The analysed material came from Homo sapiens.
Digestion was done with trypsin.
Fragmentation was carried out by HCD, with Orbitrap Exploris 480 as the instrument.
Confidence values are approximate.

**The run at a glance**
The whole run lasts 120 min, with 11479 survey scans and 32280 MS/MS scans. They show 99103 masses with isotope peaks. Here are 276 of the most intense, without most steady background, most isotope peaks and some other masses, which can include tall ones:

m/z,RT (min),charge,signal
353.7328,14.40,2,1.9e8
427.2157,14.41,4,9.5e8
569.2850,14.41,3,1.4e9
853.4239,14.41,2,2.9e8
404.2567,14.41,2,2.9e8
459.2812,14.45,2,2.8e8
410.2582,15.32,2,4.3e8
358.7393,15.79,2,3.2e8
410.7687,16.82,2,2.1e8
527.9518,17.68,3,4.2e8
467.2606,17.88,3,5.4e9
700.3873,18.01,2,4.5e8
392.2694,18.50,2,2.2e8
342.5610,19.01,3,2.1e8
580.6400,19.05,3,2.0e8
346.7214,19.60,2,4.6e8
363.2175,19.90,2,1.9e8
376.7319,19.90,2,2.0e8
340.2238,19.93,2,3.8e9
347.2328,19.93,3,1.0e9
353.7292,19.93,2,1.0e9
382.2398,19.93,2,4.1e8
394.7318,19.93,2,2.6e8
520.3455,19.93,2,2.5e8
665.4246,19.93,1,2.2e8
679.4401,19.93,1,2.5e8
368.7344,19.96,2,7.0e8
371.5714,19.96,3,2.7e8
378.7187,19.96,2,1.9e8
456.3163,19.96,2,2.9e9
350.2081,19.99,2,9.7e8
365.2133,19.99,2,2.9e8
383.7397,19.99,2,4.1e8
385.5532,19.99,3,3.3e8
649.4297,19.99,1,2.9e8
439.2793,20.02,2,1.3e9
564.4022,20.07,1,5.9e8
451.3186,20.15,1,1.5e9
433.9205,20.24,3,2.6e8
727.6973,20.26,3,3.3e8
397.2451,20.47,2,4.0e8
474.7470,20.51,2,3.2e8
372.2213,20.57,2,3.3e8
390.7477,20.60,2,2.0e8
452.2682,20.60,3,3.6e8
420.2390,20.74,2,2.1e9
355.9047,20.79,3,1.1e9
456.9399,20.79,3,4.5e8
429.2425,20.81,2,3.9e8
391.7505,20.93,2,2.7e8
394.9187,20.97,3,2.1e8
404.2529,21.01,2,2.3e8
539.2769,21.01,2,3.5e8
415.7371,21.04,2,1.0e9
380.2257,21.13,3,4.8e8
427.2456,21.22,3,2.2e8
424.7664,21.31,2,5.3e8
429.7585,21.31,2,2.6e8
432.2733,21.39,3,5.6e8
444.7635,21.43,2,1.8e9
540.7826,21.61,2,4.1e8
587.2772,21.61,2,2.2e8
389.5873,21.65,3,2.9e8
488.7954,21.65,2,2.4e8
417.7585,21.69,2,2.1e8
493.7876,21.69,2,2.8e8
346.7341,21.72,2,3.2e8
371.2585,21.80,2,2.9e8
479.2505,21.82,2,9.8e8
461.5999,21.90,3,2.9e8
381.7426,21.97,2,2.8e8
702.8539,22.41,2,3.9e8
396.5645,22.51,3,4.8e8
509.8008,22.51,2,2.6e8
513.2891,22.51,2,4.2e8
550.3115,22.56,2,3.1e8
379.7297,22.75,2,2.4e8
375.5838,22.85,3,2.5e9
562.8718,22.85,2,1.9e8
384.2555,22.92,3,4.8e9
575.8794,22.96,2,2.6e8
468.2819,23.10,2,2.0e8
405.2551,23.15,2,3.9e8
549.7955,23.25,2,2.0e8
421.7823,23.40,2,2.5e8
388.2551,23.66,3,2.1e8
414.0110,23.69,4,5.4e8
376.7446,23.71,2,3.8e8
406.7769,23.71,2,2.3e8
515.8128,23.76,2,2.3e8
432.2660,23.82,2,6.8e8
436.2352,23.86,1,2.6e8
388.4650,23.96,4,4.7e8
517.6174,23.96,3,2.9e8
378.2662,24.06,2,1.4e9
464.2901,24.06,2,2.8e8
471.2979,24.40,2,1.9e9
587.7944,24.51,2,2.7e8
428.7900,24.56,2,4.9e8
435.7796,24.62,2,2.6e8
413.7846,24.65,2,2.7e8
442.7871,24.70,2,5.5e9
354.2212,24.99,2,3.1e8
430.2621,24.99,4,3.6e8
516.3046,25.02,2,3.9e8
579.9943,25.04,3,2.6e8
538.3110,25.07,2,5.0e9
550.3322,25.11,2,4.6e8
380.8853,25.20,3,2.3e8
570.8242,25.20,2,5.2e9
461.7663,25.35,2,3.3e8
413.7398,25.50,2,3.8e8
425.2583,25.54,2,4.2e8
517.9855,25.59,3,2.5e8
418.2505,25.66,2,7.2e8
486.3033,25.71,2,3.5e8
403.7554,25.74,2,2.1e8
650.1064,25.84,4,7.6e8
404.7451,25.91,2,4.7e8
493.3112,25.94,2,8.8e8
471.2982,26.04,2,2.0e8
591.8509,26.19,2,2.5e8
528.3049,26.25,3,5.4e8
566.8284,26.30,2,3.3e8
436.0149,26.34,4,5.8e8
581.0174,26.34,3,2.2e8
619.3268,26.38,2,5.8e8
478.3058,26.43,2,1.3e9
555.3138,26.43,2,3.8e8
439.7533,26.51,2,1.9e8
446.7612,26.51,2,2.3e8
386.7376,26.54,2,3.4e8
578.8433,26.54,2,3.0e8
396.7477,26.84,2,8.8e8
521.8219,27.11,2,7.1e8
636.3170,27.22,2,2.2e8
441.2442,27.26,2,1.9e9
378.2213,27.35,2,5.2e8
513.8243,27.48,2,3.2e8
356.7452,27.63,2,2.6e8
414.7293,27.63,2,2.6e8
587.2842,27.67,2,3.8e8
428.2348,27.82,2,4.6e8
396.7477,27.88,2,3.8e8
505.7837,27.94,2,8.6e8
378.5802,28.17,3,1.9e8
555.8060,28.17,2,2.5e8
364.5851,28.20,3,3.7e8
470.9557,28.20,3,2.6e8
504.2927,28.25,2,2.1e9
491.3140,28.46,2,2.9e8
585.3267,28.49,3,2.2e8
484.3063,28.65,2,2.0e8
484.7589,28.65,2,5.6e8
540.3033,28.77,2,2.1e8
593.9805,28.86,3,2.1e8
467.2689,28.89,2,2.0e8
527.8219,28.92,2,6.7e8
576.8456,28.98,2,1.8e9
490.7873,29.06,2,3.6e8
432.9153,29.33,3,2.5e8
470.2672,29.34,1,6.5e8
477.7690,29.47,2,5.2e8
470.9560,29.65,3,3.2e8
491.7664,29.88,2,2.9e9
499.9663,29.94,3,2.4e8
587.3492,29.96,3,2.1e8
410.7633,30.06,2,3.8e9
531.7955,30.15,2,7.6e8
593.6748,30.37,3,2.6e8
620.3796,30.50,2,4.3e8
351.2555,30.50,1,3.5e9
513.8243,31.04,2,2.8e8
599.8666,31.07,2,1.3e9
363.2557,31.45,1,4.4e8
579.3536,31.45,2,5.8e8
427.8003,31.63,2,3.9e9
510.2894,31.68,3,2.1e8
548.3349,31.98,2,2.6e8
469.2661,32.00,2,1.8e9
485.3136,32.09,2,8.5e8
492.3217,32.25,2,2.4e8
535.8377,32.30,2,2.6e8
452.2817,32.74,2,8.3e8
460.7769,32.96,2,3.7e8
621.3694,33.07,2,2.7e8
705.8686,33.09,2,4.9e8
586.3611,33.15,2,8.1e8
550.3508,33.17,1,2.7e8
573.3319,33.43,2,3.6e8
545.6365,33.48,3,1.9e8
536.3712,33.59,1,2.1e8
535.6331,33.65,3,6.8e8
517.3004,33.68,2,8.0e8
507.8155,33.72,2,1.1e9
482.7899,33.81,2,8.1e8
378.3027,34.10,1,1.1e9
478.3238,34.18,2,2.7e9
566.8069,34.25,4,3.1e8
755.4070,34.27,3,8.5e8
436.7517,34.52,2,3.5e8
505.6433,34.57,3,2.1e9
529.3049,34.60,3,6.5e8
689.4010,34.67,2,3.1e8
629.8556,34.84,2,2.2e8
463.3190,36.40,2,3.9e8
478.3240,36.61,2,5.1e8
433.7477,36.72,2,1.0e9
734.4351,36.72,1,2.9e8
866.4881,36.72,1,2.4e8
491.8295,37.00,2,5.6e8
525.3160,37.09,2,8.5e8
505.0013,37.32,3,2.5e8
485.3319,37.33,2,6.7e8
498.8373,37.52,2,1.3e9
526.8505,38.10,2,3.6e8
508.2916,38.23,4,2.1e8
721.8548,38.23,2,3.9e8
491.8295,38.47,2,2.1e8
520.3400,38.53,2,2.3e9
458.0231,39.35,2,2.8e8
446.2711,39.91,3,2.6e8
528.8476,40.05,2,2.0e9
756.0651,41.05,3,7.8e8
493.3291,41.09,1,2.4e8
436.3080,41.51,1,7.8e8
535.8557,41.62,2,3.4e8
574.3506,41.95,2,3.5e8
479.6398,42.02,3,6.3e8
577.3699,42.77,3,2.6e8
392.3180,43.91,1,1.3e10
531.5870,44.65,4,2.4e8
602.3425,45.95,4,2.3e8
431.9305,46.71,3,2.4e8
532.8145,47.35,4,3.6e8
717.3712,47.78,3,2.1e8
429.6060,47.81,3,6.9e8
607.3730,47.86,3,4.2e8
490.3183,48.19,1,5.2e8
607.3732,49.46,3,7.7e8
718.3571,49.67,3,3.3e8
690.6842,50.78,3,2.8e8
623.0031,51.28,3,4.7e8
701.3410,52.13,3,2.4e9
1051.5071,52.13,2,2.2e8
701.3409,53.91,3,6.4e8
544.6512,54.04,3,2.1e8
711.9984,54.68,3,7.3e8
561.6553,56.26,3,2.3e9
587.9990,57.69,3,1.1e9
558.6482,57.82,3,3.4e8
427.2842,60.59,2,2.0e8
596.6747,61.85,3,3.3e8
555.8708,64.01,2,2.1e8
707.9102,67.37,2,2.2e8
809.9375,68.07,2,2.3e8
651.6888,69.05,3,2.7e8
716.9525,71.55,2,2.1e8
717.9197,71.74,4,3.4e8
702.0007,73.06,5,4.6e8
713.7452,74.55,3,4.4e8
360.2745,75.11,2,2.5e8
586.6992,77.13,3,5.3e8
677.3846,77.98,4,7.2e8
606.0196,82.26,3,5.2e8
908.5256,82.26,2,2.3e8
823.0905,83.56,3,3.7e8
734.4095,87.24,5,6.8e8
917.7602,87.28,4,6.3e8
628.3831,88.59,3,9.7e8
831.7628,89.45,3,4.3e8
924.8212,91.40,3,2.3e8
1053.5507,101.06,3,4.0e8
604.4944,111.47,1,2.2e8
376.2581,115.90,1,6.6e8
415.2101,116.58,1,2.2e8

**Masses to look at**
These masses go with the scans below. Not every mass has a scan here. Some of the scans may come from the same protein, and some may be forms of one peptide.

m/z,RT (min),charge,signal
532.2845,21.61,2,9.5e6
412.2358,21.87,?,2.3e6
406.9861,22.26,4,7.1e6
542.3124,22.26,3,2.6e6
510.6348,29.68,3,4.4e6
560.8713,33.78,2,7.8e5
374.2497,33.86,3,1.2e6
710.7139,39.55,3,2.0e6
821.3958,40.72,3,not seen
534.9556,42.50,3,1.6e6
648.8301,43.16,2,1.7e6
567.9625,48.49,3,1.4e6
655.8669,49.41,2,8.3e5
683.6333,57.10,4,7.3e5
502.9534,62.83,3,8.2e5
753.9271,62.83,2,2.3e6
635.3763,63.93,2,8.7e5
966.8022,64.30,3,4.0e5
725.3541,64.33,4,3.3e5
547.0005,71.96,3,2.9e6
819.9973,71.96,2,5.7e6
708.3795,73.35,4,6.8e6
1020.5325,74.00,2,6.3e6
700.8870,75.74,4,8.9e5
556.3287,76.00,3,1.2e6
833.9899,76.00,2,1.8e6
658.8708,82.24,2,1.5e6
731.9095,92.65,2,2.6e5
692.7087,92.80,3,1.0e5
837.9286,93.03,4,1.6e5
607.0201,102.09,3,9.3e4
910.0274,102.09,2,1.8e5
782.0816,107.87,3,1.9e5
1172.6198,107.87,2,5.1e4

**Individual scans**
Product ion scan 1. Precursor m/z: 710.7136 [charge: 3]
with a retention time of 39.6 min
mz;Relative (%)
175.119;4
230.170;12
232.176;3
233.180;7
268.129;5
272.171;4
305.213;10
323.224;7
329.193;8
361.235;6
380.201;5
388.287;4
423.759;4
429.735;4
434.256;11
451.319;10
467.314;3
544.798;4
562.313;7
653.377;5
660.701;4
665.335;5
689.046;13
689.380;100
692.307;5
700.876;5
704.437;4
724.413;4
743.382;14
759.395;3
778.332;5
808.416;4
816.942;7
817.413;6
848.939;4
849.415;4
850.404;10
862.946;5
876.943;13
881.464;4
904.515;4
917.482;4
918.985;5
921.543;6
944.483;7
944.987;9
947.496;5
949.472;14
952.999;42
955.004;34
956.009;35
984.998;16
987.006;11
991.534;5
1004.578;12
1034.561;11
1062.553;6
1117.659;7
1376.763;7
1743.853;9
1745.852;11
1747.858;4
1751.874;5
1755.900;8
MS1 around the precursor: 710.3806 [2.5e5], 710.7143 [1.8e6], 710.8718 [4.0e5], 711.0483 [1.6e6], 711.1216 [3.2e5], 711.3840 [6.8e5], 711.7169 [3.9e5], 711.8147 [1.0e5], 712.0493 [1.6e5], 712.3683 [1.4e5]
Identified fragments: [(451.319, "y1 +K(+304.21)"), (361.235, "y3^2+ +NR"), (921.543, "y5 +AE"), (848.939, "y11^2+"), (434.256, "b1 +(+304.21)-E"), (562.313, "b2 +Q"), (850.404, "b4 +QC(+57.02)"), (949.472, "b5 +V"), (1062.553, "b6 +I"), (704.437, "y3-17"), (904.515, "y5-17"), (1004.578, "y6-64"), (1117.659, "y7-64"), (1376.763, "y9-64"), (816.942, "y11-64^2+"), (1034.561, "a6"), (689.380, "parent-64^3+"), (305.213, "whole tag")]
ID: (+304.21)-EQQC(+57.02)VIM(+15.99)AENRK(+304.21), fairly high

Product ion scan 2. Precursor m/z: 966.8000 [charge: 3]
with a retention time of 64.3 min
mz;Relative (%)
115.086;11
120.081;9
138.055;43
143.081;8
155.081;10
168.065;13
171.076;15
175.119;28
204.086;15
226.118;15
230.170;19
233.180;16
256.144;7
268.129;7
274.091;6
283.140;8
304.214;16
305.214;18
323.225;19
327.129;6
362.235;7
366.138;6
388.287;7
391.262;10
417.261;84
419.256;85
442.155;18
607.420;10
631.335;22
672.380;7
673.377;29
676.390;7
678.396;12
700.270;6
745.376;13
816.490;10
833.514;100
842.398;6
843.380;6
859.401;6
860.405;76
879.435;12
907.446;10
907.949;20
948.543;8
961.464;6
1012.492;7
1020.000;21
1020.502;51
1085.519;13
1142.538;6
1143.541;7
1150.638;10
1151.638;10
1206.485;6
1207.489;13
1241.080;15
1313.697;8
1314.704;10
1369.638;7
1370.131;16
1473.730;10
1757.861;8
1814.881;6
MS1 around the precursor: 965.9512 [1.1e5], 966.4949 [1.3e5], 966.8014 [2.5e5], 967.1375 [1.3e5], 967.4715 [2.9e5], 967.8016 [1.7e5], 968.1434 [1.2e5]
Identified fragments: [(175.119, "y1 +R"), (607.420, "y2 +K(+304.21)"), (304.214, "y2^2+"), (833.514, "y4 +PE"), (417.261, "y4^2+"), (948.543, "y5 +D"), (1150.638, "y7 +TT"), (1313.697, "y8 +Y"), (1473.730, "y9 +C(+57.02)"), (907.446, "y12^2+ +GPW"), (1020.000, "y14^2+ +PQ"), (419.256, "b1 +(+304.21)-N"), (631.335, "b3 +PD"), (745.376, "b4 +N"), (860.405, "b5 +D"), (1085.519, "b7 +PQ"), (1142.538, "b8 +G"), (816.490, "y4-17"), (842.398, "b5-18"), (843.380, "b5-17"), (391.262, "a1"), (155.081, "int(GP)"), (226.118, "int(PQ)"), (283.140, "int(PQG)"), (327.129, "int(PDN)"), (442.155, "int(PDND)"), (305.214, "whole tag"), (907.949, "y12^2+ 13C"), (1143.541, "b8 13C"), (1151.638, "y7 13C"), (1314.704, "y8 13C")]
ID: (+304.21)-NPDNDPQGPWC(+57.02)YTTDPEK(+304.21)R, high

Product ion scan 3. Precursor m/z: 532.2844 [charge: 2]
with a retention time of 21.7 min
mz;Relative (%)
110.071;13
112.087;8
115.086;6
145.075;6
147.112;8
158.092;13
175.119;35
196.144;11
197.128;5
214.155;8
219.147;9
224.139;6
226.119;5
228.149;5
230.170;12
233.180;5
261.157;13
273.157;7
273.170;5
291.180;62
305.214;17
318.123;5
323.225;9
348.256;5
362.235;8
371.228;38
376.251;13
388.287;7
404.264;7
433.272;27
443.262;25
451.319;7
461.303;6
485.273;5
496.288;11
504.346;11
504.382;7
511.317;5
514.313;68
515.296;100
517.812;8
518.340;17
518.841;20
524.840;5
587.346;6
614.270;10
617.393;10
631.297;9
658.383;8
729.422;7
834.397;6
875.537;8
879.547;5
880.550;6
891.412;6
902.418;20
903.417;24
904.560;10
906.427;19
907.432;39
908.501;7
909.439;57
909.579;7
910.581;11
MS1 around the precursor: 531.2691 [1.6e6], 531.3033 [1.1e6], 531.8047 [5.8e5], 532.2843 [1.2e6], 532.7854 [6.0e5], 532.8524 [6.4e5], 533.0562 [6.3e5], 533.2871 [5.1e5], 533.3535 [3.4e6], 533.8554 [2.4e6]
Identified fragments: [(175.119, "y1 +R"), (631.297, "y6"), (362.235, "b1 +(+304.21)-G"), (433.272, "b2 +A"), (587.346, "b4 +PG"), (658.383, "b5 +A"), (729.422, "b6 +A"), (158.092, "y1-17"), (318.123, "y2-17"), (614.270, "y6-17"), (112.087, "imm(R-17)"), (305.214, "whole tag")]
ID: (+304.21)-GAPGAAC(+57.02)R, fairly high

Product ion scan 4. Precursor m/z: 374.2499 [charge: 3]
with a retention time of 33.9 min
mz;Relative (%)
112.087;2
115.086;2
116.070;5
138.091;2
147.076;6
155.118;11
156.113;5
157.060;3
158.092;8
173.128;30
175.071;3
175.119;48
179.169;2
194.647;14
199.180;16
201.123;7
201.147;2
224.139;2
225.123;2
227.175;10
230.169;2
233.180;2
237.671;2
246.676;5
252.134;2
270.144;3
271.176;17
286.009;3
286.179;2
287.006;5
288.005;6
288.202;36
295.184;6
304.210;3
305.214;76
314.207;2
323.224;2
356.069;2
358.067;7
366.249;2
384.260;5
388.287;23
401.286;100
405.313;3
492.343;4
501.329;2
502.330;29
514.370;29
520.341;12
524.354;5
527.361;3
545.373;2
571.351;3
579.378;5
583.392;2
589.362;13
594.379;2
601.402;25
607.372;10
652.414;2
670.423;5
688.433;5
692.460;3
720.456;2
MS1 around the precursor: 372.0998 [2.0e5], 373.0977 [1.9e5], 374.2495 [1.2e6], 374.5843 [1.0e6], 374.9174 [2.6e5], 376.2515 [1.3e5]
Identified fragments: [(175.119, "y1 +R"), (288.202, "y2 +I"), (401.286, "y3 +I"), (201.147, "y3^2+"), (514.370, "y4 +I"), (601.402, "y5 +S"), (688.433, "y6 +S"), (520.341, "b2 +K(+304.21)S"), (607.372, "b3 +S"), (720.456, "b4 +I"), (158.092, "y1-17"), (271.176, "y2-17"), (384.260, "y3-17"), (583.392, "y5-18"), (670.423, "y6-18"), (502.330, "b2-18"), (589.362, "b3-18"), (295.184, "b3-18^2+"), (405.313, "a1"), (492.343, "a2"), (579.378, "a3"), (692.460, "a4"), (147.076, "int(SS-28)"), (157.060, "int(SS-18)"), (173.128, "int(SI-28)"), (175.071, "int(SS)"), (199.180, "int(II-28)"), (201.123, "int(SI)"), (227.175, "int(II)"), (314.207, "int(SII)"), (112.087, "imm(R-17)"), (305.214, "whole tag")]
ID: K(+304.21)SSIIIR, fairly high; (+304.21)-KSSIIIR, very low

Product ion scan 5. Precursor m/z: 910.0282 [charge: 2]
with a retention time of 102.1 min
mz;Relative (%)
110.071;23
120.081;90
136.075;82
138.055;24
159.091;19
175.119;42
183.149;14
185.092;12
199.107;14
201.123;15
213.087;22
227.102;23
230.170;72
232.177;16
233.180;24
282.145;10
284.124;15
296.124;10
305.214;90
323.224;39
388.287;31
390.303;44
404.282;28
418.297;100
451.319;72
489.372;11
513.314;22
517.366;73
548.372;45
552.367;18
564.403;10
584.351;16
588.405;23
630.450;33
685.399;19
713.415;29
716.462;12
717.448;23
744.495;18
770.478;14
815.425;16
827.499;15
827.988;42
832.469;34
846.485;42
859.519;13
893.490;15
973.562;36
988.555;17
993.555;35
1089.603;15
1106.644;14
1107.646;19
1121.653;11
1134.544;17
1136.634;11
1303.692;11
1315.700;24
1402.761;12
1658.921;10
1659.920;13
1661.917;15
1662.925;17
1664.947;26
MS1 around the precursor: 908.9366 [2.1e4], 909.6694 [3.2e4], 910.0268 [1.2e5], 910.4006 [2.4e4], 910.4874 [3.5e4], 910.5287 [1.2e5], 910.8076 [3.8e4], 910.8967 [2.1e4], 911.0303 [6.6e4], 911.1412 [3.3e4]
Identified fragments: [(713.415, "y3 +K(+304.21)N(+0.98)F"), (973.562, "y5 +FL"), (418.297, "b1 +(+304.21)-I"), (517.366, "b2 +V"), (588.405, "b3 +A"), (717.448, "b4 +E"), (846.485, "b5 +E"), (993.555, "b6 +F"), (1106.644, "b7 +L"), (827.499, "b9^2+ +K(+304.21)N(+0.98)"), (390.303, "a1"), (489.372, "a2"), (120.081, "imm(F)"), (305.214, "whole tag")]
ID: (+304.21)-IVAEEFLK(+304.21)N(+0.98)F, high

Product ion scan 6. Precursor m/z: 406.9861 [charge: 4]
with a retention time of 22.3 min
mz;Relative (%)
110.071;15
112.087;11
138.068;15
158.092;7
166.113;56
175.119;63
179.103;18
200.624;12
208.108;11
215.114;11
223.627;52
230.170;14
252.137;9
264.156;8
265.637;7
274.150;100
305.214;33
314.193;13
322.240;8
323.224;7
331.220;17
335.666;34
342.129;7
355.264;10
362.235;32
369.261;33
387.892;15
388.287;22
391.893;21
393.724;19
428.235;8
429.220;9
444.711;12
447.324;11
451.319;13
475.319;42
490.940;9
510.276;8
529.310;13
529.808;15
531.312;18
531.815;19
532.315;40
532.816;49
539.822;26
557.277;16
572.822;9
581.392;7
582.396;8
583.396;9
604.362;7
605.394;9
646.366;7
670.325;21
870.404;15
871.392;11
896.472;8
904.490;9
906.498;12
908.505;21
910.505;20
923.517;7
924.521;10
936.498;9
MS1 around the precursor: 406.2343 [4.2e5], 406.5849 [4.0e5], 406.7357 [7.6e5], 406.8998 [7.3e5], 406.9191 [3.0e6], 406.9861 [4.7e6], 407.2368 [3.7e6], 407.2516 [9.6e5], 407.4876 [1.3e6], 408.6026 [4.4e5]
Identified fragments: [(175.119, "y1 +R"), (331.220, "y2 +R"), (166.113, "y2^2+"), (223.627, "y3^2+ +N(+0.98)"), (274.150, "y4^2+ +T"), (444.711, "y7^2+ +PED"), (369.261, "b1^2+ +(+304.21)-K(+304.21)"), (539.822, "b4^2+ +PED"), (158.092, "y1-17"), (314.193, "y2-17"), (428.235, "y3-18"), (429.220, "y3-17"), (215.114, "y3-17^2+"), (265.637, "y4-17^2+"), (870.404, "y7-18"), (871.392, "y7-17"), (531.312, "b4-17^2+"), (342.129, "int(PED)"), (112.087, "imm(R-17)"), (305.214, "whole tag"), (531.815, "b4-17^2+ 13C")]
ID: (+304.21)-K(+304.21)PEDTN(+0.98)RR, high

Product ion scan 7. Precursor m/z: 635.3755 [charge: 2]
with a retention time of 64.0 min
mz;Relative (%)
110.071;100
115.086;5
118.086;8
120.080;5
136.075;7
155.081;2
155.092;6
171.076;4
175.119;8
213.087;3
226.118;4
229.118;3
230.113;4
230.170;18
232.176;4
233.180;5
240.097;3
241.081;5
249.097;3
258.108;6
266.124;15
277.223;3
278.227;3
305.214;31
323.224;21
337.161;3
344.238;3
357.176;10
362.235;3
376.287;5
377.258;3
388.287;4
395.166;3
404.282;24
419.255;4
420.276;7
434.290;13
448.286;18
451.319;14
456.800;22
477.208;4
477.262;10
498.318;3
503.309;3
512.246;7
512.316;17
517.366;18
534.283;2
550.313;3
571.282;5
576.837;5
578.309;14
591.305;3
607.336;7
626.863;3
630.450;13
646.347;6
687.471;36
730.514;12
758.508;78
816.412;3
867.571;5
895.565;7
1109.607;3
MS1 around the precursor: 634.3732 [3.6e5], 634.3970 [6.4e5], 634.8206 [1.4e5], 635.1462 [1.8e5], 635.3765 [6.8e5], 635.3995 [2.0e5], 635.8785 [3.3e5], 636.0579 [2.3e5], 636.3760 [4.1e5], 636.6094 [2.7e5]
Identified fragments: [(118.086, "y1 +V"), (512.246, "y4 +HQE"), (404.282, "b1 +(+304.21)-V"), (517.366, "b2 +I"), (630.450, "b3 +L"), (687.471, "b4 +G"), (758.508, "b5 +A"), (895.565, "b6 +H"), (448.286, "b6^2+"), (512.316, "b7^2+ +Q"), (576.837, "b8^2+ +E"), (229.118, "y2-18"), (357.176, "y3-18"), (503.309, "b7-18^2+"), (376.287, "a1"), (730.514, "a5"), (867.571, "a6"), (626.863, "parent-17^2+"), (230.113, "int(QE-28)"), (240.097, "int(QE-18)"), (258.108, "int(QE)"), (266.124, "int(HQ)"), (337.161, "int(AHQ)"), (395.166, "int(HQE)"), (110.071, "imm(H)"), (305.214, "whole tag")]
ID: (+304.21)-VILGAHQEV, high

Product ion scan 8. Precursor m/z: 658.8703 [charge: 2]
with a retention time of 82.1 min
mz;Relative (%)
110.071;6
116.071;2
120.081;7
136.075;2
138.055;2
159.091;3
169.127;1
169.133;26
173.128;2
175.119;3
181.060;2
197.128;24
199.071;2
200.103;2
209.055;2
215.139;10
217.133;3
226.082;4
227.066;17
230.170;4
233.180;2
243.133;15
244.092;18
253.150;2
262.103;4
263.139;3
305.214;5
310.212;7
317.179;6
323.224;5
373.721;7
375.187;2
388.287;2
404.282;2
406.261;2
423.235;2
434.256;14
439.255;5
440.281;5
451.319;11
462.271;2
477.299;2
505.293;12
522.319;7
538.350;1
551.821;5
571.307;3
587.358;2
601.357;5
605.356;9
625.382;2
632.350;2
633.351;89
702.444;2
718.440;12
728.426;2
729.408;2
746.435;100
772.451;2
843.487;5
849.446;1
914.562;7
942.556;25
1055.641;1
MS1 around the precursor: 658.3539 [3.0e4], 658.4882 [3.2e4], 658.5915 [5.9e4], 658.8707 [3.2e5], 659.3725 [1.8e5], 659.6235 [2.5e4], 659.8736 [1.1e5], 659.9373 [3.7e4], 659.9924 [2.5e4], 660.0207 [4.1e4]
Identified fragments: [(262.103, "y2 +EN"), (375.187, "y3 +I"), (571.307, "y5 +PV"), (434.256, "b1 +(+304.21)-E"), (505.293, "b2 +A"), (633.351, "b3 +Q"), (746.435, "b4 +L"), (843.487, "b5 +P"), (942.556, "b6 +V"), (1055.641, "b7 +I"), (244.092, "y2-18"), (728.426, "b4-18"), (729.408, "b4-17"), (406.261, "a1"), (477.299, "a2"), (605.356, "a3"), (718.440, "a4"), (914.562, "a6"), (169.133, "int(PV-28)"), (197.128, "int(PV)"), (200.103, "int(AQ)"), (215.139, "int(IE-28)"), (243.133, "int(IE)"), (310.212, "int(LPV)"), (439.255, "int(PVIE)"), (305.214, "whole tag")]
ID: (+304.21)-EAQLPVIEN, high

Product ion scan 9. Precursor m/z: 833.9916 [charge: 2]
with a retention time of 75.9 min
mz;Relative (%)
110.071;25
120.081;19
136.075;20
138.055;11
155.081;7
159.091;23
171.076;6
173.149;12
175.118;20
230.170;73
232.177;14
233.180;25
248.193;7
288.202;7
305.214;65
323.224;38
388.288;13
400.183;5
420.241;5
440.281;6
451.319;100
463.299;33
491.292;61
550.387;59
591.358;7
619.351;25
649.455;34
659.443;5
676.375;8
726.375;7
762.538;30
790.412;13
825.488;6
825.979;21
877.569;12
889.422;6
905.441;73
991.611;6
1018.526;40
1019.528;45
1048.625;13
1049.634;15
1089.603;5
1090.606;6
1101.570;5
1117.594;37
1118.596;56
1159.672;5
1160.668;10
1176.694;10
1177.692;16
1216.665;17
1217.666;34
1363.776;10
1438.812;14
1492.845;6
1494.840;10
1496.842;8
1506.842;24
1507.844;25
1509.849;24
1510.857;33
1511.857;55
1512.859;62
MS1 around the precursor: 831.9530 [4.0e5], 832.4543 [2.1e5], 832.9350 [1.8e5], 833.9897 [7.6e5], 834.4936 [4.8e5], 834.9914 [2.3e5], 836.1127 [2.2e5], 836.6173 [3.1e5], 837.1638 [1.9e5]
Identified fragments: [(451.319, "y1 +K(+304.21)"), (550.387, "y2 +V"), (649.455, "y3 +V"), (762.538, "y4 +I"), (877.569, "y5 +D"), (991.611, "y6 +N"), (1048.625, "y7 +G"), (1176.694, "y8 +Q"), (491.292, "b1 +(+304.21)-W"), (619.351, "b2 +Q"), (676.375, "b3 +G"), (790.412, "b4 +N"), (905.441, "b5 +D"), (1018.526, "b6 +I"), (1117.594, "b7 +V"), (1216.665, "b8 +V"), (1159.672, "y8-17"), (463.299, "a1"), (591.358, "a2"), (1089.603, "a7"), (400.183, "int(GNDI)"), (159.091, "imm(W)"), (305.214, "whole tag"), (1019.528, "b6 13C"), (1049.634, "y7 13C"), (1090.606, "a7 13C")]
ID: (+304.21)-WQGNDIVVK(+304.21), high

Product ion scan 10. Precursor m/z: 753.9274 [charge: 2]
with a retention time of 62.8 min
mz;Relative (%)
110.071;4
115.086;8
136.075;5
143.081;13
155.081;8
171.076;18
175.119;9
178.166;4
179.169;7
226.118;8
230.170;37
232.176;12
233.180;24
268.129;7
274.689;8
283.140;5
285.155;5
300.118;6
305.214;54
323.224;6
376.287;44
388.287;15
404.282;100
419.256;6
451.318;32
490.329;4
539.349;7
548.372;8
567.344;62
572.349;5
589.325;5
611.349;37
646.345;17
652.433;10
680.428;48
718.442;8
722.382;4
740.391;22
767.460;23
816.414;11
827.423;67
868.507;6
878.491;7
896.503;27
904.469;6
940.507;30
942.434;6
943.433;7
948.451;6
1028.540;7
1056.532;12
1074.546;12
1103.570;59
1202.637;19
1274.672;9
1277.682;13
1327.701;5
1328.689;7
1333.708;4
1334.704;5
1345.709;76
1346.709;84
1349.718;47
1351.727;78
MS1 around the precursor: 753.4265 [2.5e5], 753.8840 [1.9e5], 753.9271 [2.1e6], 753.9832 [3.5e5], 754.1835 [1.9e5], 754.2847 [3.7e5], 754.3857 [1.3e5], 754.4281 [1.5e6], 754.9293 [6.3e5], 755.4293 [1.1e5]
Identified fragments: [(451.318, "y1 +K(+304.21)"), (611.349, "y2 +C(+57.02)"), (740.391, "y3 +E"), (827.423, "y4 +S"), (940.507, "y5 +L"), (1103.570, "y6 +Y"), (404.282, "b1 +(+304.21)-V"), (567.344, "b2 +Y"), (680.428, "b3 +L"), (767.460, "b4 +S"), (896.503, "b5 +E"), (1056.532, "b6 +C(+57.02)"), (722.382, "y3-18"), (878.491, "b5-18"), (376.287, "a1"), (539.349, "a2"), (652.433, "a3"), (868.507, "a5"), (1028.540, "a6"), (136.075, "imm(Y)"), (305.214, "whole tag")]
ID: (+304.21)-VYLSEC(+57.02)K(+304.21), high

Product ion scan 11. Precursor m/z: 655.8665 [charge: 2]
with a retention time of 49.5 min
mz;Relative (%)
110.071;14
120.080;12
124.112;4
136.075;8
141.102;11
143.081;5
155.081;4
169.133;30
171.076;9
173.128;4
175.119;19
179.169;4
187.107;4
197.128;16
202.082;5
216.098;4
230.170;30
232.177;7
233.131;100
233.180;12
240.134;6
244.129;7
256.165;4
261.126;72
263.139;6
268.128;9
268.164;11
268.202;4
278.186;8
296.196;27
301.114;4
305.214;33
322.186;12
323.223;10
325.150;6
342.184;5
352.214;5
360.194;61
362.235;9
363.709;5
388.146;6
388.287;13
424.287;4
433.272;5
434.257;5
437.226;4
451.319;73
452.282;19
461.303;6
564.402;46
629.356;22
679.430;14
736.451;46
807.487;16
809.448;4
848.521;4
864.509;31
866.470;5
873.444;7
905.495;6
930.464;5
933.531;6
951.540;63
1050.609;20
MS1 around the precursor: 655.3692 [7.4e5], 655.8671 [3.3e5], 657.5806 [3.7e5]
Identified fragments: [(451.319, "y1 +K(+304.21)"), (564.402, "y2 +I"), (679.430, "y3 +D"), (736.451, "y4 +G"), (807.487, "y5 +A"), (864.509, "y6 +G"), (951.540, "y7 +S"), (1050.609, "y8 +V"), (261.126, "b2 +M(+15.99)L"), (360.194, "b3 +V"), (933.531, "y7-18"), (197.128, "b2-64"), (296.196, "b3-64"), (342.184, "b3-18"), (233.131, "a2"), (187.107, "int(VS)"), (216.098, "int(SGA)"), (244.129, "int(VSG)"), (301.114, "int(GAGD)"), (305.214, "whole tag")]
ID: M(+15.99)LVSGAGDIK(+304.21), high

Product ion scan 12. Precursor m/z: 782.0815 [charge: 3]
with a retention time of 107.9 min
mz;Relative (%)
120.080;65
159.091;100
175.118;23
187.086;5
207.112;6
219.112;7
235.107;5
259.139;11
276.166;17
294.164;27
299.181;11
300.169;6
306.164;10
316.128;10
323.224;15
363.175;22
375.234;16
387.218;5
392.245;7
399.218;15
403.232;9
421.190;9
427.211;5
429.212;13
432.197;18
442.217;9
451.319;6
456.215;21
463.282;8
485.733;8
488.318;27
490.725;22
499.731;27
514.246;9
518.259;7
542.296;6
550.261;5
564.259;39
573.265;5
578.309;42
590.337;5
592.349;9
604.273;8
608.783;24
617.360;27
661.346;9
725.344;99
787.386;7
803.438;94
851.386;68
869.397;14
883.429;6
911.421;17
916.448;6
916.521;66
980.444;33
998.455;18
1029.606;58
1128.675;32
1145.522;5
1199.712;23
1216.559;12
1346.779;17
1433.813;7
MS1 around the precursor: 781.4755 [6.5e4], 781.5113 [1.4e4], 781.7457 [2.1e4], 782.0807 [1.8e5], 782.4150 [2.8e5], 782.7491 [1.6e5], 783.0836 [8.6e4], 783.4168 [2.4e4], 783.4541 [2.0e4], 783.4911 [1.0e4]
Identified fragments: [(175.118, "y1 +R"), (276.166, "y2 +T"), (375.234, "y3 +V"), (488.318, "y4 +L"), (617.360, "y5 +E"), (803.438, "y6 +W"), (916.521, "y7 +L"), (1029.606, "y8 +L"), (1128.675, "y9 +V"), (1199.712, "y10 +A"), (1346.779, "y11 +F"), (1433.813, "y12 +S"), (392.245, "b1 +(+304.21)-S"), (463.282, "b2 +A"), (578.309, "b3 +D"), (725.344, "b4 +M(+15.99)"), (911.421, "b5 +W"), (998.455, "b6 +S"), (1145.522, "b7 +F"), (1216.559, "b8 +A"), (259.139, "y2-17"), (661.346, "b4-64"), (980.444, "b6-18"), (883.429, "a5"), (207.112, "int(SF-28)"), (219.112, "int(FA)"), (235.107, "int(SF)"), (300.169, "int(LW)"), (316.128, "int(WE)"), (429.212, "int(LWE)"), (542.296, "int(LLWE)"), (120.080, "imm(F)"), (159.091, "imm(W)")]
ID: (+304.21)-SADM(+15.99)WSFAVLLWELVTR, high

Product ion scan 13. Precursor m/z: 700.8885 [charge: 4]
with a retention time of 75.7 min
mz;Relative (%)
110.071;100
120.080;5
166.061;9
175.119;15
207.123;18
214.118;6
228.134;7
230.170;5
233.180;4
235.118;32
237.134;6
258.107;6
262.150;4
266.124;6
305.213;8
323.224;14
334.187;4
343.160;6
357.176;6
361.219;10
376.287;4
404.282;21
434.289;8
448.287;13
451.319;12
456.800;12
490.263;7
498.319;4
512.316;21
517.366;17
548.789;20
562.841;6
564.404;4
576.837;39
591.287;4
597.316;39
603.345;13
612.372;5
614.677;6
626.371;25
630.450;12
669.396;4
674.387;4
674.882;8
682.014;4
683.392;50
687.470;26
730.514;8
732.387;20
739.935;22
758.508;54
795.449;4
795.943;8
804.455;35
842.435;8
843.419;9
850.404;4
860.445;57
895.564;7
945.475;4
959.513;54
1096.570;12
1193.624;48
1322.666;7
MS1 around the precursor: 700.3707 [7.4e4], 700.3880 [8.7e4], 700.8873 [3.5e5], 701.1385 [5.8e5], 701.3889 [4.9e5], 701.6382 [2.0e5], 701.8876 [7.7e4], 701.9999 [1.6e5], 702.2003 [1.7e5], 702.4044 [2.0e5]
Relative to scan 7, this peptide measures about 1530.79 Da heavier. The peaks in common include that scan's b2, b3, b4, b5, b6, b6^2+, b7^2+ and b8^2+.
Identified fragments: [(175.119, "y1 +R"), (262.150, "y2 +S"), (361.219, "y3 +V"), (490.263, "y4 +E"), (603.345, "y5 +I"), (732.387, "y6 +E"), (860.445, "y7 +Q"), (959.513, "y8 +V"), (1096.570, "y9 +H"), (548.789, "y9^2+"), (1193.624, "y10 +P"), (597.316, "y10^2+"), (1322.666, "y11 +E"), (404.282, "b1 +(+304.21)-V"), (517.366, "b2 +I"), (630.450, "b3 +L"), (687.470, "b4 +G"), (758.508, "b5 +A"), (895.564, "b6 +H"), (448.287, "b6^2+"), (512.316, "b7^2+ +Q"), (576.837, "b8^2+ +E"), (626.371, "b9^2+ +V"), (683.392, "b10^2+ +N"), (739.935, "b11^2+ +L"), (804.455, "b12^2+ +E"), (614.677, "b14^3+ +PH"), (842.435, "y7-18"), (843.419, "y7-17"), (674.387, "b10-18^2+"), (674.882, "b10-17^2+"), (795.449, "b12-18^2+"), (795.943, "b12-17^2+"), (376.287, "a1"), (730.514, "a5"), (207.123, "int(PH-28)"), (214.118, "int(VN)"), (228.134, "int(NL)"), (235.118, "int(PH)"), (237.134, "int(HV)"), (258.107, "int(QE)"), (266.124, "int(HQ)"), (334.187, "int(PHV)"), (343.160, "int(EVN)"), (357.176, "int(QEV)"), (591.287, "int(PHVQE)"), (110.071, "imm(H)"), (305.213, "whole tag")]
ID: (+304.21)-VILGAHQEVNLEPHVQEIEVSR, high

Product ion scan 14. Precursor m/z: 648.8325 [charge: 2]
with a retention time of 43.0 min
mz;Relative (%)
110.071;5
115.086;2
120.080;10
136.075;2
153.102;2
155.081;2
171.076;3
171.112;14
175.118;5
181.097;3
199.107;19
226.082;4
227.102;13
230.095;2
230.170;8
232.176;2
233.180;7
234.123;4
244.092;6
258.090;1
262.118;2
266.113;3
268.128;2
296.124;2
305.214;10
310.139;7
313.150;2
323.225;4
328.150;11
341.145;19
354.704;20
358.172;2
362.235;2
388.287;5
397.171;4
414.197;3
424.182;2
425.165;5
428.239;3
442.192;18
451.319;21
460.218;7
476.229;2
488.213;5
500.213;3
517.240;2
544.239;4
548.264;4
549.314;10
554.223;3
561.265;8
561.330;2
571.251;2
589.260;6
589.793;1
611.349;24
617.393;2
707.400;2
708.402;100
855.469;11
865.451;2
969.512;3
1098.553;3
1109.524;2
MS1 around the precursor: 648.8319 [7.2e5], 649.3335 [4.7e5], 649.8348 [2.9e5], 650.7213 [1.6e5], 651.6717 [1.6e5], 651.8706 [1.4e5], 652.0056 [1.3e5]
Identified fragments: [(451.319, "y1 +K(+304.21)"), (611.349, "y2 +C(+57.02)"), (708.402, "y3 +P"), (855.469, "y4 +F"), (428.239, "y4^2+"), (969.512, "y5 +N"), (1098.553, "y6 +E"), (199.107, "b2 +TP"), (328.150, "b3 +E"), (442.192, "b4 +N"), (589.260, "b5 +F"), (589.793, "y7-17^2+"), (181.097, "b2-18"), (310.139, "b3-18"), (424.182, "b4-18"), (425.165, "b4-17"), (571.251, "b5-18"), (171.112, "a2"), (414.197, "a4"), (561.265, "a5"), (226.082, "int(EN-18)"), (227.102, "int(PE)"), (230.095, "int(PC(+57.02)-28)"), (234.123, "int(NF-28)"), (244.092, "int(EN)"), (258.090, "int(PC(+57.02))"), (262.118, "int(NF)"), (341.145, "int(PEN)"), (488.213, "int(PENF)"), (120.080, "imm(F)"), (305.214, "whole tag")]
ID: TPENFPC(+57.02)K(+304.21), high

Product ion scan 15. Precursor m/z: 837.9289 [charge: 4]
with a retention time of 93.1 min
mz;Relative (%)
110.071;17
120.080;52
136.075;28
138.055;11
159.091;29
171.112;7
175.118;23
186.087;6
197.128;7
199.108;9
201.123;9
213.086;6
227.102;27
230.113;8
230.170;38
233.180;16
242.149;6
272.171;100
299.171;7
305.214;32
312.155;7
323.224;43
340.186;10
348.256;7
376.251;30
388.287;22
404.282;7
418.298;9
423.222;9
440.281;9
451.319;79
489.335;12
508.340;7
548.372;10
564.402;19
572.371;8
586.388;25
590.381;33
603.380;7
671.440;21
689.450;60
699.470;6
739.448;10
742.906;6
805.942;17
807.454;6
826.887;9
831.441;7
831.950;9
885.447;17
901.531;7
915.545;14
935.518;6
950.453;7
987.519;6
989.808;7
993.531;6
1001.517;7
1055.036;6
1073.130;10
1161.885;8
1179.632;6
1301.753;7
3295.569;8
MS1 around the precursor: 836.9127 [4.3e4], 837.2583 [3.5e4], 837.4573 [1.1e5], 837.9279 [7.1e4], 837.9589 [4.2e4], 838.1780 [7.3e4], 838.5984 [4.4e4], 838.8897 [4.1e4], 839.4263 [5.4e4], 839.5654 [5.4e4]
Identified fragments: [(175.118, "y1 +R"), (272.171, "y2 +P"), (376.251, "b1 +(+304.21)-A"), (489.335, "b2 +L"), (590.381, "b3 +T"), (689.450, "b4 +V"), (915.545, "b6 +PE"), (572.371, "b3-18"), (671.440, "b4-18"), (348.256, "a1"), (340.186, "int(PEL)"), (120.080, "imm(F)"), (305.214, "whole tag")]
ID: (+304.21)-ALTVPELTQQMFDAK(+304.21)NMMAAC(+57.02)DPR picked at isotope +2, fairly high

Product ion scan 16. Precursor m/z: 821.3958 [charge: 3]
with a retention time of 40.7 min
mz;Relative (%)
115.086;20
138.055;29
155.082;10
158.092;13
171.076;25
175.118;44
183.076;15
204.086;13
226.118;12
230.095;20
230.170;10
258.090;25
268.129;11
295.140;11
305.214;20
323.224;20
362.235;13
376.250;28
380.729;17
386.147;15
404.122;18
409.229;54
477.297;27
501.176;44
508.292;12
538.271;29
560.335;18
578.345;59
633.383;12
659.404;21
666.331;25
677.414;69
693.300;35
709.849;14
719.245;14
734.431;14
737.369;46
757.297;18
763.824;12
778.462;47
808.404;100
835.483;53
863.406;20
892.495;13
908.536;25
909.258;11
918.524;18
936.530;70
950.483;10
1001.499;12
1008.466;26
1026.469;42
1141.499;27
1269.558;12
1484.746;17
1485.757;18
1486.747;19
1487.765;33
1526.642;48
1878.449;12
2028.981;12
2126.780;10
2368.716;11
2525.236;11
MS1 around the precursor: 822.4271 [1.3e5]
Identified fragments: [(175.118, "y1 +R"), (409.229, "y3 +PH"), (538.271, "y4 +E"), (666.331, "y5 +Q"), (737.369, "y6 +A"), (808.404, "y7 +A"), (1026.469, "y8 +W(+31.99)"), (1141.499, "y9 +D"), (1269.558, "y10 +Q"), (1526.642, "y12 +PC(+57.02)"), (763.824, "y12^2+"), (376.250, "b1 +(+304.21)-A"), (477.297, "b2 +T"), (578.345, "b3 +T"), (677.414, "b4 +V"), (778.462, "b5 +T"), (835.483, "b6 +G"), (936.530, "b7 +T"), (158.092, "y1-17"), (1008.466, "y8-18"), (560.335, "b3-18"), (659.404, "b4-18"), (918.524, "b7-18"), (908.536, "a7"), (230.095, "int(PC(+57.02)-28)"), (258.090, "int(PC(+57.02))"), (386.147, "int(PC(+57.02)Q)"), (404.122, "int(C(+57.02)QD)"), (501.176, "int(PC(+57.02)QD)"), (719.245, "int(PC(+57.02)QDW(+31.99))"), (305.214, "whole tag")]
ID: (+304.21)-ATTVTGTPC(+57.02)QDW(+31.99)AAQEPHR, fairly high

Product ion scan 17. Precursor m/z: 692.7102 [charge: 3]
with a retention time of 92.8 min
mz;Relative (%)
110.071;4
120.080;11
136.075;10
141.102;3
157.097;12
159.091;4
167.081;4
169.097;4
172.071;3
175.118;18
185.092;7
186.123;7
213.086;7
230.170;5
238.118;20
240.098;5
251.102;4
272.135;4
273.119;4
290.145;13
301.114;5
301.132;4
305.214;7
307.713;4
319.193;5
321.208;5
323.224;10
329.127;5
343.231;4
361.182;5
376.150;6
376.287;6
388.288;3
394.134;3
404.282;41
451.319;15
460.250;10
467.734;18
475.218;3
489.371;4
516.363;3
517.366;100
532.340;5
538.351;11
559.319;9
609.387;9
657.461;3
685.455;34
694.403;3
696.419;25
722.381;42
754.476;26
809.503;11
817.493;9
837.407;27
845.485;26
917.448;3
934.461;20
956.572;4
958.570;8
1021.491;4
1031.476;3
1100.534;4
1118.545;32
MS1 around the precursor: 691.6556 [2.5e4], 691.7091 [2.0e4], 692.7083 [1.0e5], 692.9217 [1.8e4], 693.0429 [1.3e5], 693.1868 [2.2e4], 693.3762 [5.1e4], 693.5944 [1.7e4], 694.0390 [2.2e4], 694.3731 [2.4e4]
Identified fragments: [(175.118, "y1 +R"), (290.145, "y2 +D"), (361.182, "y3 +A"), (460.250, "y4 +V"), (559.319, "y5 +V"), (722.381, "y6 +Y"), (837.407, "y7 +N(+0.98)"), (934.461, "y8 +P"), (467.734, "y8^2+"), (1021.491, "y9 +S"), (1118.545, "y10 +P"), (404.282, "b1 +(+304.21)-V"), (517.366, "b2 +I"), (685.455, "b4 +PA"), (845.485, "b5 +C(+57.02)"), (958.570, "b6 +L"), (272.135, "y2-18"), (273.119, "y2-17"), (1100.534, "y10-18"), (376.287, "a1"), (489.371, "a2"), (657.461, "a4"), (817.493, "a5"), (141.102, "int(PA-28)"), (157.097, "int(PS-28)"), (167.081, "int(PS-18)"), (169.097, "int(PA)"), (185.092, "int(PS)"), (213.086, "int(PN(+0.98))"), (329.127, "int(PAC(+57.02))"), (376.150, "int(PN(+0.98)Y)"), (475.218, "int(PN(+0.98)YV)"), (136.075, "imm(Y)"), (305.214, "whole tag")]
ID: (+304.21)-VIPAC(+57.02)LPSPN(+0.98)YVVADR, high

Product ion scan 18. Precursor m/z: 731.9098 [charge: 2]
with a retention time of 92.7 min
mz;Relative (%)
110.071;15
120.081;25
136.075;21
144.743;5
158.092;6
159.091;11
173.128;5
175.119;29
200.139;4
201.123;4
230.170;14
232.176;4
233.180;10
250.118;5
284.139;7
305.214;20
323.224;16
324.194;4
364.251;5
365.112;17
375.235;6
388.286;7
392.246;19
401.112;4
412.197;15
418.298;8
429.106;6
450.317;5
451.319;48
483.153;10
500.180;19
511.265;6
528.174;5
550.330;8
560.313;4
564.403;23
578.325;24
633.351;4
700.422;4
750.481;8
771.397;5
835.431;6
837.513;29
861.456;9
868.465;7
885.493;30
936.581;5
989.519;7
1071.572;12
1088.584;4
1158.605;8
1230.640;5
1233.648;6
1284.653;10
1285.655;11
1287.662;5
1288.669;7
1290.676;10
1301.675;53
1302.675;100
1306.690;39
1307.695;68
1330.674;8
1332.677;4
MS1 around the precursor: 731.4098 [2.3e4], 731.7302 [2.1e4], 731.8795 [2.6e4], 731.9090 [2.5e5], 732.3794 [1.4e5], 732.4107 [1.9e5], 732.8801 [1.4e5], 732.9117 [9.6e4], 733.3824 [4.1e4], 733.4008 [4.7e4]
Identified fragments: [(175.119, "y1 +R"), (375.235, "y3 +SL"), (885.493, "y7"), (1071.572, "y8 +W"), (392.246, "b1 +(+304.21)-S"), (578.325, "b2 +W"), (861.456, "b4 +PW"), (989.519, "b5 +Q"), (1088.584, "b6 +V"), (158.092, "y1-17"), (868.465, "y7-17"), (560.313, "b2-18"), (364.251, "a1"), (550.330, "a2"), (412.197, "int(PWQ)"), (511.265, "int(PWQV)"), (159.091, "imm(W)"), (305.214, "whole tag")]
ID: (+304.21)-SWPWQVSLR, high

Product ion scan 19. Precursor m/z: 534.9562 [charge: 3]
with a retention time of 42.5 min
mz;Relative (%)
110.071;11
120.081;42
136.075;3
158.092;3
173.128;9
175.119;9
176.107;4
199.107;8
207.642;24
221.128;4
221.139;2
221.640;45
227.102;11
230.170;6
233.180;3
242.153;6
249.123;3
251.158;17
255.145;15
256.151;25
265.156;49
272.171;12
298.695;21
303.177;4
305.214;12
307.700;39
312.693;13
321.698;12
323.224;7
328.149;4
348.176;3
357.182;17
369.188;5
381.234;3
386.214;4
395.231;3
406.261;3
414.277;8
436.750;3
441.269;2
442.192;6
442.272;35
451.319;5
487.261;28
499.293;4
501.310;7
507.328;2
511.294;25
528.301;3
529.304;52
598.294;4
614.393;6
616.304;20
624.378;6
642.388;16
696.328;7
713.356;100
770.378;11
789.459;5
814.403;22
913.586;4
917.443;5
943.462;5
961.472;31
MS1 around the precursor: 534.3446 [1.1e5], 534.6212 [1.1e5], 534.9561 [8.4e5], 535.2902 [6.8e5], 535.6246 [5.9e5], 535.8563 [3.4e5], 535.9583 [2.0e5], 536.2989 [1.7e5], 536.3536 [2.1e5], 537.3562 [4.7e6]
Identified fragments: [(175.119, "y1 +R"), (272.171, "y2 +P"), (386.214, "y3 +N"), (487.261, "y4 +T"), (616.304, "y5 +E"), (713.356, "y6 +P"), (357.182, "y6^2+"), (814.403, "y7 +T"), (961.472, "y8 +F"), (442.272, "b1 +(+304.21)-H"), (221.640, "b1^2+"), (529.304, "b2 +S"), (265.156, "b2^2+"), (642.388, "b3 +I"), (321.698, "b3^2+"), (789.459, "b4 +F"), (395.231, "b4^2+"), (158.092, "y1-17"), (255.145, "y2-17"), (369.188, "y3-17"), (598.294, "y5-18"), (696.328, "y6-17"), (348.176, "y6-18^2+"), (943.462, "y8-18"), (511.294, "b2-18"), (256.151, "b2-18^2+"), (624.378, "b3-18"), (312.693, "b3-18^2+"), (436.750, "b5-18^2+"), (414.277, "a1"), (501.310, "a2"), (614.393, "a3"), (199.107, "int(TP)"), (221.128, "int(FT-28)"), (227.102, "int(PE)"), (249.123, "int(FT)"), (328.149, "int(TPE)"), (442.192, "int(PETN)"), (110.071, "imm(H)"), (120.081, "imm(F)"), (305.214, "whole tag")]
ID: (+304.21)-HSIFTPETNPR, high

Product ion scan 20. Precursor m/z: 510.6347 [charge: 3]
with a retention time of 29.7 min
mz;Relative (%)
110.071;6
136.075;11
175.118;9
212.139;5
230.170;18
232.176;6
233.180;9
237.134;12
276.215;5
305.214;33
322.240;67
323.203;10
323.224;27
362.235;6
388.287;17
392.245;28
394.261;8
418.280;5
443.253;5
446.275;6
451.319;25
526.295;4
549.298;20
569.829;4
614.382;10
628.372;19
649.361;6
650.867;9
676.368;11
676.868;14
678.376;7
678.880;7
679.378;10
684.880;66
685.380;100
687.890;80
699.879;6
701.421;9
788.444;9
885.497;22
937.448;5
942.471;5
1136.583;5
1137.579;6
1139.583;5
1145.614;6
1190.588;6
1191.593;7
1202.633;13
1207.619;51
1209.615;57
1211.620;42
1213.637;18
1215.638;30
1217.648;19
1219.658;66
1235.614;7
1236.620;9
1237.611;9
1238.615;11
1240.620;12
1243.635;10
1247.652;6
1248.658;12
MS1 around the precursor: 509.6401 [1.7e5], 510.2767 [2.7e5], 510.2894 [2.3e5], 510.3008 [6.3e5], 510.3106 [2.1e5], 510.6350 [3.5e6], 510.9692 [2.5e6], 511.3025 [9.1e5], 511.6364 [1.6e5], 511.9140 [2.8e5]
Identified fragments: [(451.319, "y1 +K(+304.21)"), (614.382, "y2 +Y"), (701.421, "y3 +S"), (788.444, "y4 +S"), (885.497, "y5 +P"), (443.253, "y5^2+"), (569.829, "y7^2+ +PR"), (392.245, "b1 +(+304.21)-S"), (323.203, "b3^2+ +PR"), (628.372, "b3-17"), (136.075, "imm(Y)"), (305.214, "whole tag")]
ID: (+304.21)-SPRPSSYK(+304.21), fairly high

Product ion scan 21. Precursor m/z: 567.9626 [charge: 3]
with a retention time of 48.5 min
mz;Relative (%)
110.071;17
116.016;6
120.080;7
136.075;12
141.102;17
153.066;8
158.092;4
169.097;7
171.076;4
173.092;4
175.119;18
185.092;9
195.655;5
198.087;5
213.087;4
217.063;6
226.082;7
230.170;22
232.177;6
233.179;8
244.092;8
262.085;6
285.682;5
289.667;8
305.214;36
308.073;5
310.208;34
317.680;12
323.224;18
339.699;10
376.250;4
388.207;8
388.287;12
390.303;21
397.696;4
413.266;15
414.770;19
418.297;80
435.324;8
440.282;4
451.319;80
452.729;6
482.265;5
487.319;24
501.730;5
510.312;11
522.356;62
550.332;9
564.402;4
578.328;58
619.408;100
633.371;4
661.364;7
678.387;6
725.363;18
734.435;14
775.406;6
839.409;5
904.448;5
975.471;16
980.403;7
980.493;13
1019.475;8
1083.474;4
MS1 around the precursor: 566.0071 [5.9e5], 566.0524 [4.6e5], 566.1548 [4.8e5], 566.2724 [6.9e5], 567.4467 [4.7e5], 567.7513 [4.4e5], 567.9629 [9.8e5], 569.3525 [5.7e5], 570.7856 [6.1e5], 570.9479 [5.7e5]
Identified fragments: [(451.319, "y1 +K(+304.21)"), (522.356, "y2 +A"), (619.408, "y3 +P"), (310.208, "y3^2+"), (734.435, "y4 +D"), (418.297, "b1 +(+304.21)-I"), (578.328, "b2 +C(+57.02)"), (725.363, "b3 +M(+15.99)"), (839.409, "b4 +N"), (1083.474, "b6 +ED"), (661.364, "b3-64"), (775.406, "b4-64"), (904.448, "b5-64"), (1019.475, "b6-64"), (390.303, "a1"), (550.332, "a2"), (141.102, "int(PA-28)"), (169.097, "int(PA)"), (185.092, "int(DP-28)"), (213.087, "int(DP)"), (226.082, "int(NE-18)"), (244.092, "int(NE)"), (262.085, "int(M(+15.99)N)"), (308.073, "int(C(+57.02)M(+15.99))"), (305.214, "whole tag")]
ID: (+304.21)-IC(+57.02)M(+15.99)NEDPAK(+304.21), high

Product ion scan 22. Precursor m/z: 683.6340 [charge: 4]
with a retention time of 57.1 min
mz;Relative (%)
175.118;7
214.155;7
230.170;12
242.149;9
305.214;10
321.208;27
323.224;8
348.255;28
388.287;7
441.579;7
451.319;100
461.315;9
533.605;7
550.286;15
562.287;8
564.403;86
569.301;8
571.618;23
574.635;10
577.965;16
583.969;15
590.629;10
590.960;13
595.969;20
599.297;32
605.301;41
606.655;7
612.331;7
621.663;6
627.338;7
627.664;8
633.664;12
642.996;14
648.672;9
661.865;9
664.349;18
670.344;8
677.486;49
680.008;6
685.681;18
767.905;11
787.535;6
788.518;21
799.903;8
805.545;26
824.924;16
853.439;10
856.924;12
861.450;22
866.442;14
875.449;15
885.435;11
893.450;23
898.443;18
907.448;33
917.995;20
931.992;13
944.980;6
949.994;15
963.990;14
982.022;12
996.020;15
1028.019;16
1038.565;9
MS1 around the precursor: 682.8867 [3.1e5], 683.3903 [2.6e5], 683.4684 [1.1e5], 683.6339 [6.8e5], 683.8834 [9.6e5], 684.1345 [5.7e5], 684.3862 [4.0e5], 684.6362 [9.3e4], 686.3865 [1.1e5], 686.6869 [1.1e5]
Identified fragments: [(451.319, "y1 +K(+304.21)"), (564.403, "y2 +I"), (677.486, "y3 +L"), (805.545, "y4 +Q"), (461.315, "b1 +(+304.21)-R"), (661.865, "b11^2+"), (441.579, "b11^3+"), (799.903, "b13^2+ +M(+15.99)E"), (533.605, "b13^3+"), (856.924, "b14^2+ +N"), (571.618, "b14^3+"), (907.448, "b15^2+ +T"), (605.301, "b15^3+"), (963.990, "b16^2+ +L"), (642.996, "b16^3+"), (1028.019, "b17^2+ +Q"), (685.681, "b17^3+"), (787.535, "y4-18"), (788.518, "y4-17"), (875.449, "y14-17^2+"), (898.443, "b15-18^2+"), (214.155, "int(LQ-28)"), (242.149, "int(LQ)"), (305.214, "whole tag")]
ID: (+304.21)-RPPGRPGGGGEM(+15.99)ENTLQLIK(+304.21), fairly high

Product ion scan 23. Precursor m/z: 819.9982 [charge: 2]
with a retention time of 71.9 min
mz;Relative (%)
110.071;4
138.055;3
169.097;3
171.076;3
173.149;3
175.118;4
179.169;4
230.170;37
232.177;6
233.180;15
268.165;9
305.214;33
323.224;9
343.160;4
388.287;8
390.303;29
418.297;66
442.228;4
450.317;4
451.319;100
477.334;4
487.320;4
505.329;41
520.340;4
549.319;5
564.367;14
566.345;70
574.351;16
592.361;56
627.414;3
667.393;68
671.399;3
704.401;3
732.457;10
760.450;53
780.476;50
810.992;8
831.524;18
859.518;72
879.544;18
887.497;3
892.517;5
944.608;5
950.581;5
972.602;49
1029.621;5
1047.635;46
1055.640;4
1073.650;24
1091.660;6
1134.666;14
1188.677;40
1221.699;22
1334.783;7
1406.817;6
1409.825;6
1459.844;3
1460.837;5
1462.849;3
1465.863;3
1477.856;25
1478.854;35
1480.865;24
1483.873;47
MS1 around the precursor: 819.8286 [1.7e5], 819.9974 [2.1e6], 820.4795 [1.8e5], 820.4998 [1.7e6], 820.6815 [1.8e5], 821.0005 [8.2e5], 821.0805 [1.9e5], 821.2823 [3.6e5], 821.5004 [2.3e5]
Identified fragments: [(451.319, "y1 +K(+304.21)"), (566.345, "y2 +D"), (667.393, "y3 +T"), (780.476, "y4 +I"), (879.544, "y5 +V"), (950.581, "y6 +A"), (1047.635, "y7 +P"), (1134.666, "y8 +S"), (1221.699, "y9 +S"), (418.297, "b1 +(+304.21)-L"), (505.329, "b2 +S"), (592.361, "b3 +S"), (760.450, "b5 +PA"), (859.518, "b6 +V"), (972.602, "b7 +I"), (1073.650, "b8 +T"), (1188.677, "b9 +D"), (549.319, "y2-17"), (1029.621, "y7-18"), (487.320, "b2-18"), (574.351, "b3-18"), (671.399, "b4-18"), (1055.640, "b8-18"), (390.303, "a1"), (477.334, "a2"), (564.367, "a3"), (732.457, "a5"), (831.524, "a6"), (944.608, "a7"), (810.992, "parent-18^2+"), (169.097, "int(PA)"), (268.165, "int(PAV)"), (343.160, "int(SSPA)"), (305.214, "whole tag")]
ID: (+304.21)-LSSPAVITDK(+304.21), high

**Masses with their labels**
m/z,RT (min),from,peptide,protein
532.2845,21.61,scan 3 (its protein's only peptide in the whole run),(+304.21)-GAPGAAC(+57.02)R,MRGPRF (or a close relative) (rests on one peptide)
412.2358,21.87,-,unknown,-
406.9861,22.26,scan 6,(+304.21)-K(+304.21)PEDTN(+0.98)RR,ILK
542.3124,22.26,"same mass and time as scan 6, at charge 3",(+304.21)-K(+304.21)PEDTN(+0.98)RR,ILK
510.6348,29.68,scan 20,(+304.21)-SPRPSSYK(+304.21),PLG
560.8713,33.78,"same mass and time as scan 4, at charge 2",K(+304.21)SSIIIR (site uncertain),PLG (or a close relative)
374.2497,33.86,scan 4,K(+304.21)SSIIIR (site uncertain),PLG (or a close relative)
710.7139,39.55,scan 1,(+304.21)-EQQC(+57.02)VIM(+15.99)AENRK(+304.21),PLG (or a close relative)
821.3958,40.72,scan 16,(+304.21)-ATTVTGTPC(+57.02)QDW(+31.99)AAQEPHR,PLG
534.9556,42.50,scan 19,(+304.21)-HSIFTPETNPR,PLG
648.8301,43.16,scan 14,TPENFPC(+57.02)K(+304.21),PLG
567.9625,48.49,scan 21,(+304.21)-IC(+57.02)M(+15.99)NEDPAK(+304.21),ILK
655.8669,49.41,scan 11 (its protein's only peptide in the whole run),M(+15.99)LVSGAGDIK(+304.21),CCT6A (or a close relative) (rests on one peptide)
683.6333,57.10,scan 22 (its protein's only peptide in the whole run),(+304.21)-RPPGRPGGGGEM(+15.99)ENTLQLIK(+304.21),OLFML3 (rests on one peptide)
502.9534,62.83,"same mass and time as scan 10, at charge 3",(+304.21)-VYLSEC(+57.02)K(+304.21),PLG
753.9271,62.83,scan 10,(+304.21)-VYLSEC(+57.02)K(+304.21),PLG
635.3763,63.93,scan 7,(+304.21)-VILGAHQEV,PLG (or a close relative)
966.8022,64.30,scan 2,(+304.21)-NPDNDPQGPWC(+57.02)YTTDPEK(+304.21)R,PLG
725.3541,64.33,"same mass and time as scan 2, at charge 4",(+304.21)-NPDNDPQGPWC(+57.02)YTTDPEK(+304.21)R,PLG
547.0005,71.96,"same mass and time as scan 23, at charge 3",(+304.21)-LSSPAVITDK(+304.21),PLG
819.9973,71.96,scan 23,(+304.21)-LSSPAVITDK(+304.21),PLG
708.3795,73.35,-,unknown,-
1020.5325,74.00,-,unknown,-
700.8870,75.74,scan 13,(+304.21)-VILGAHQEVNLEPHVQEIEVSR,PLG
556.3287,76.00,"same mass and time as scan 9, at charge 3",(+304.21)-WQGNDIVVK(+304.21),ILK
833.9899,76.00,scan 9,(+304.21)-WQGNDIVVK(+304.21),ILK
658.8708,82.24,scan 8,(+304.21)-EAQLPVIEN,PLG
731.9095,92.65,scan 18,(+304.21)-SWPWQVSLR,PLG (or a close relative)
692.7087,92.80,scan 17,(+304.21)-VIPAC(+57.02)LPSPN(+0.98)YVVADR,PLG
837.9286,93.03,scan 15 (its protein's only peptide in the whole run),(+304.21)-ALTVPELTQQMFDAK(+304.21)NMMAAC(+57.02)DPR picked at isotope +2,TUBB4B (or a close relative) (rests on one peptide)
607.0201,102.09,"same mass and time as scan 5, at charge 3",(+304.21)-IVAEEFLK(+304.21)N(+0.98)F,ARPC4
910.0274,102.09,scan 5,(+304.21)-IVAEEFLK(+304.21)N(+0.98)F,ARPC4
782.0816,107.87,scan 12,(+304.21)-SADM(+15.99)WSFAVLLWELVTR,ILK
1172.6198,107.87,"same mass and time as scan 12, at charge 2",(+304.21)-SADM(+15.99)WSFAVLLWELVTR,ILK

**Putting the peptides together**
- Scans 1, 2, 4, 7, 8, 10, 13, 14, 16, 17, 18, 19, 20 and 23: 14 peptides of Plasminogen (PLG, P00747). These scans cover residues 70-87, 98-104, 154-172, 310-317, 494-523, 591-599, 627-656, 671-696 and 718-726 of its 810 residues. 4 of the peptides could also come from a close relative.
- Scans 6, 9, 12 and 21: 4 peptides of Scaffold protein ILK (ILK, Q13418). These scans cover residues 212-220, 364-388 and 427-435 of its 452 residues.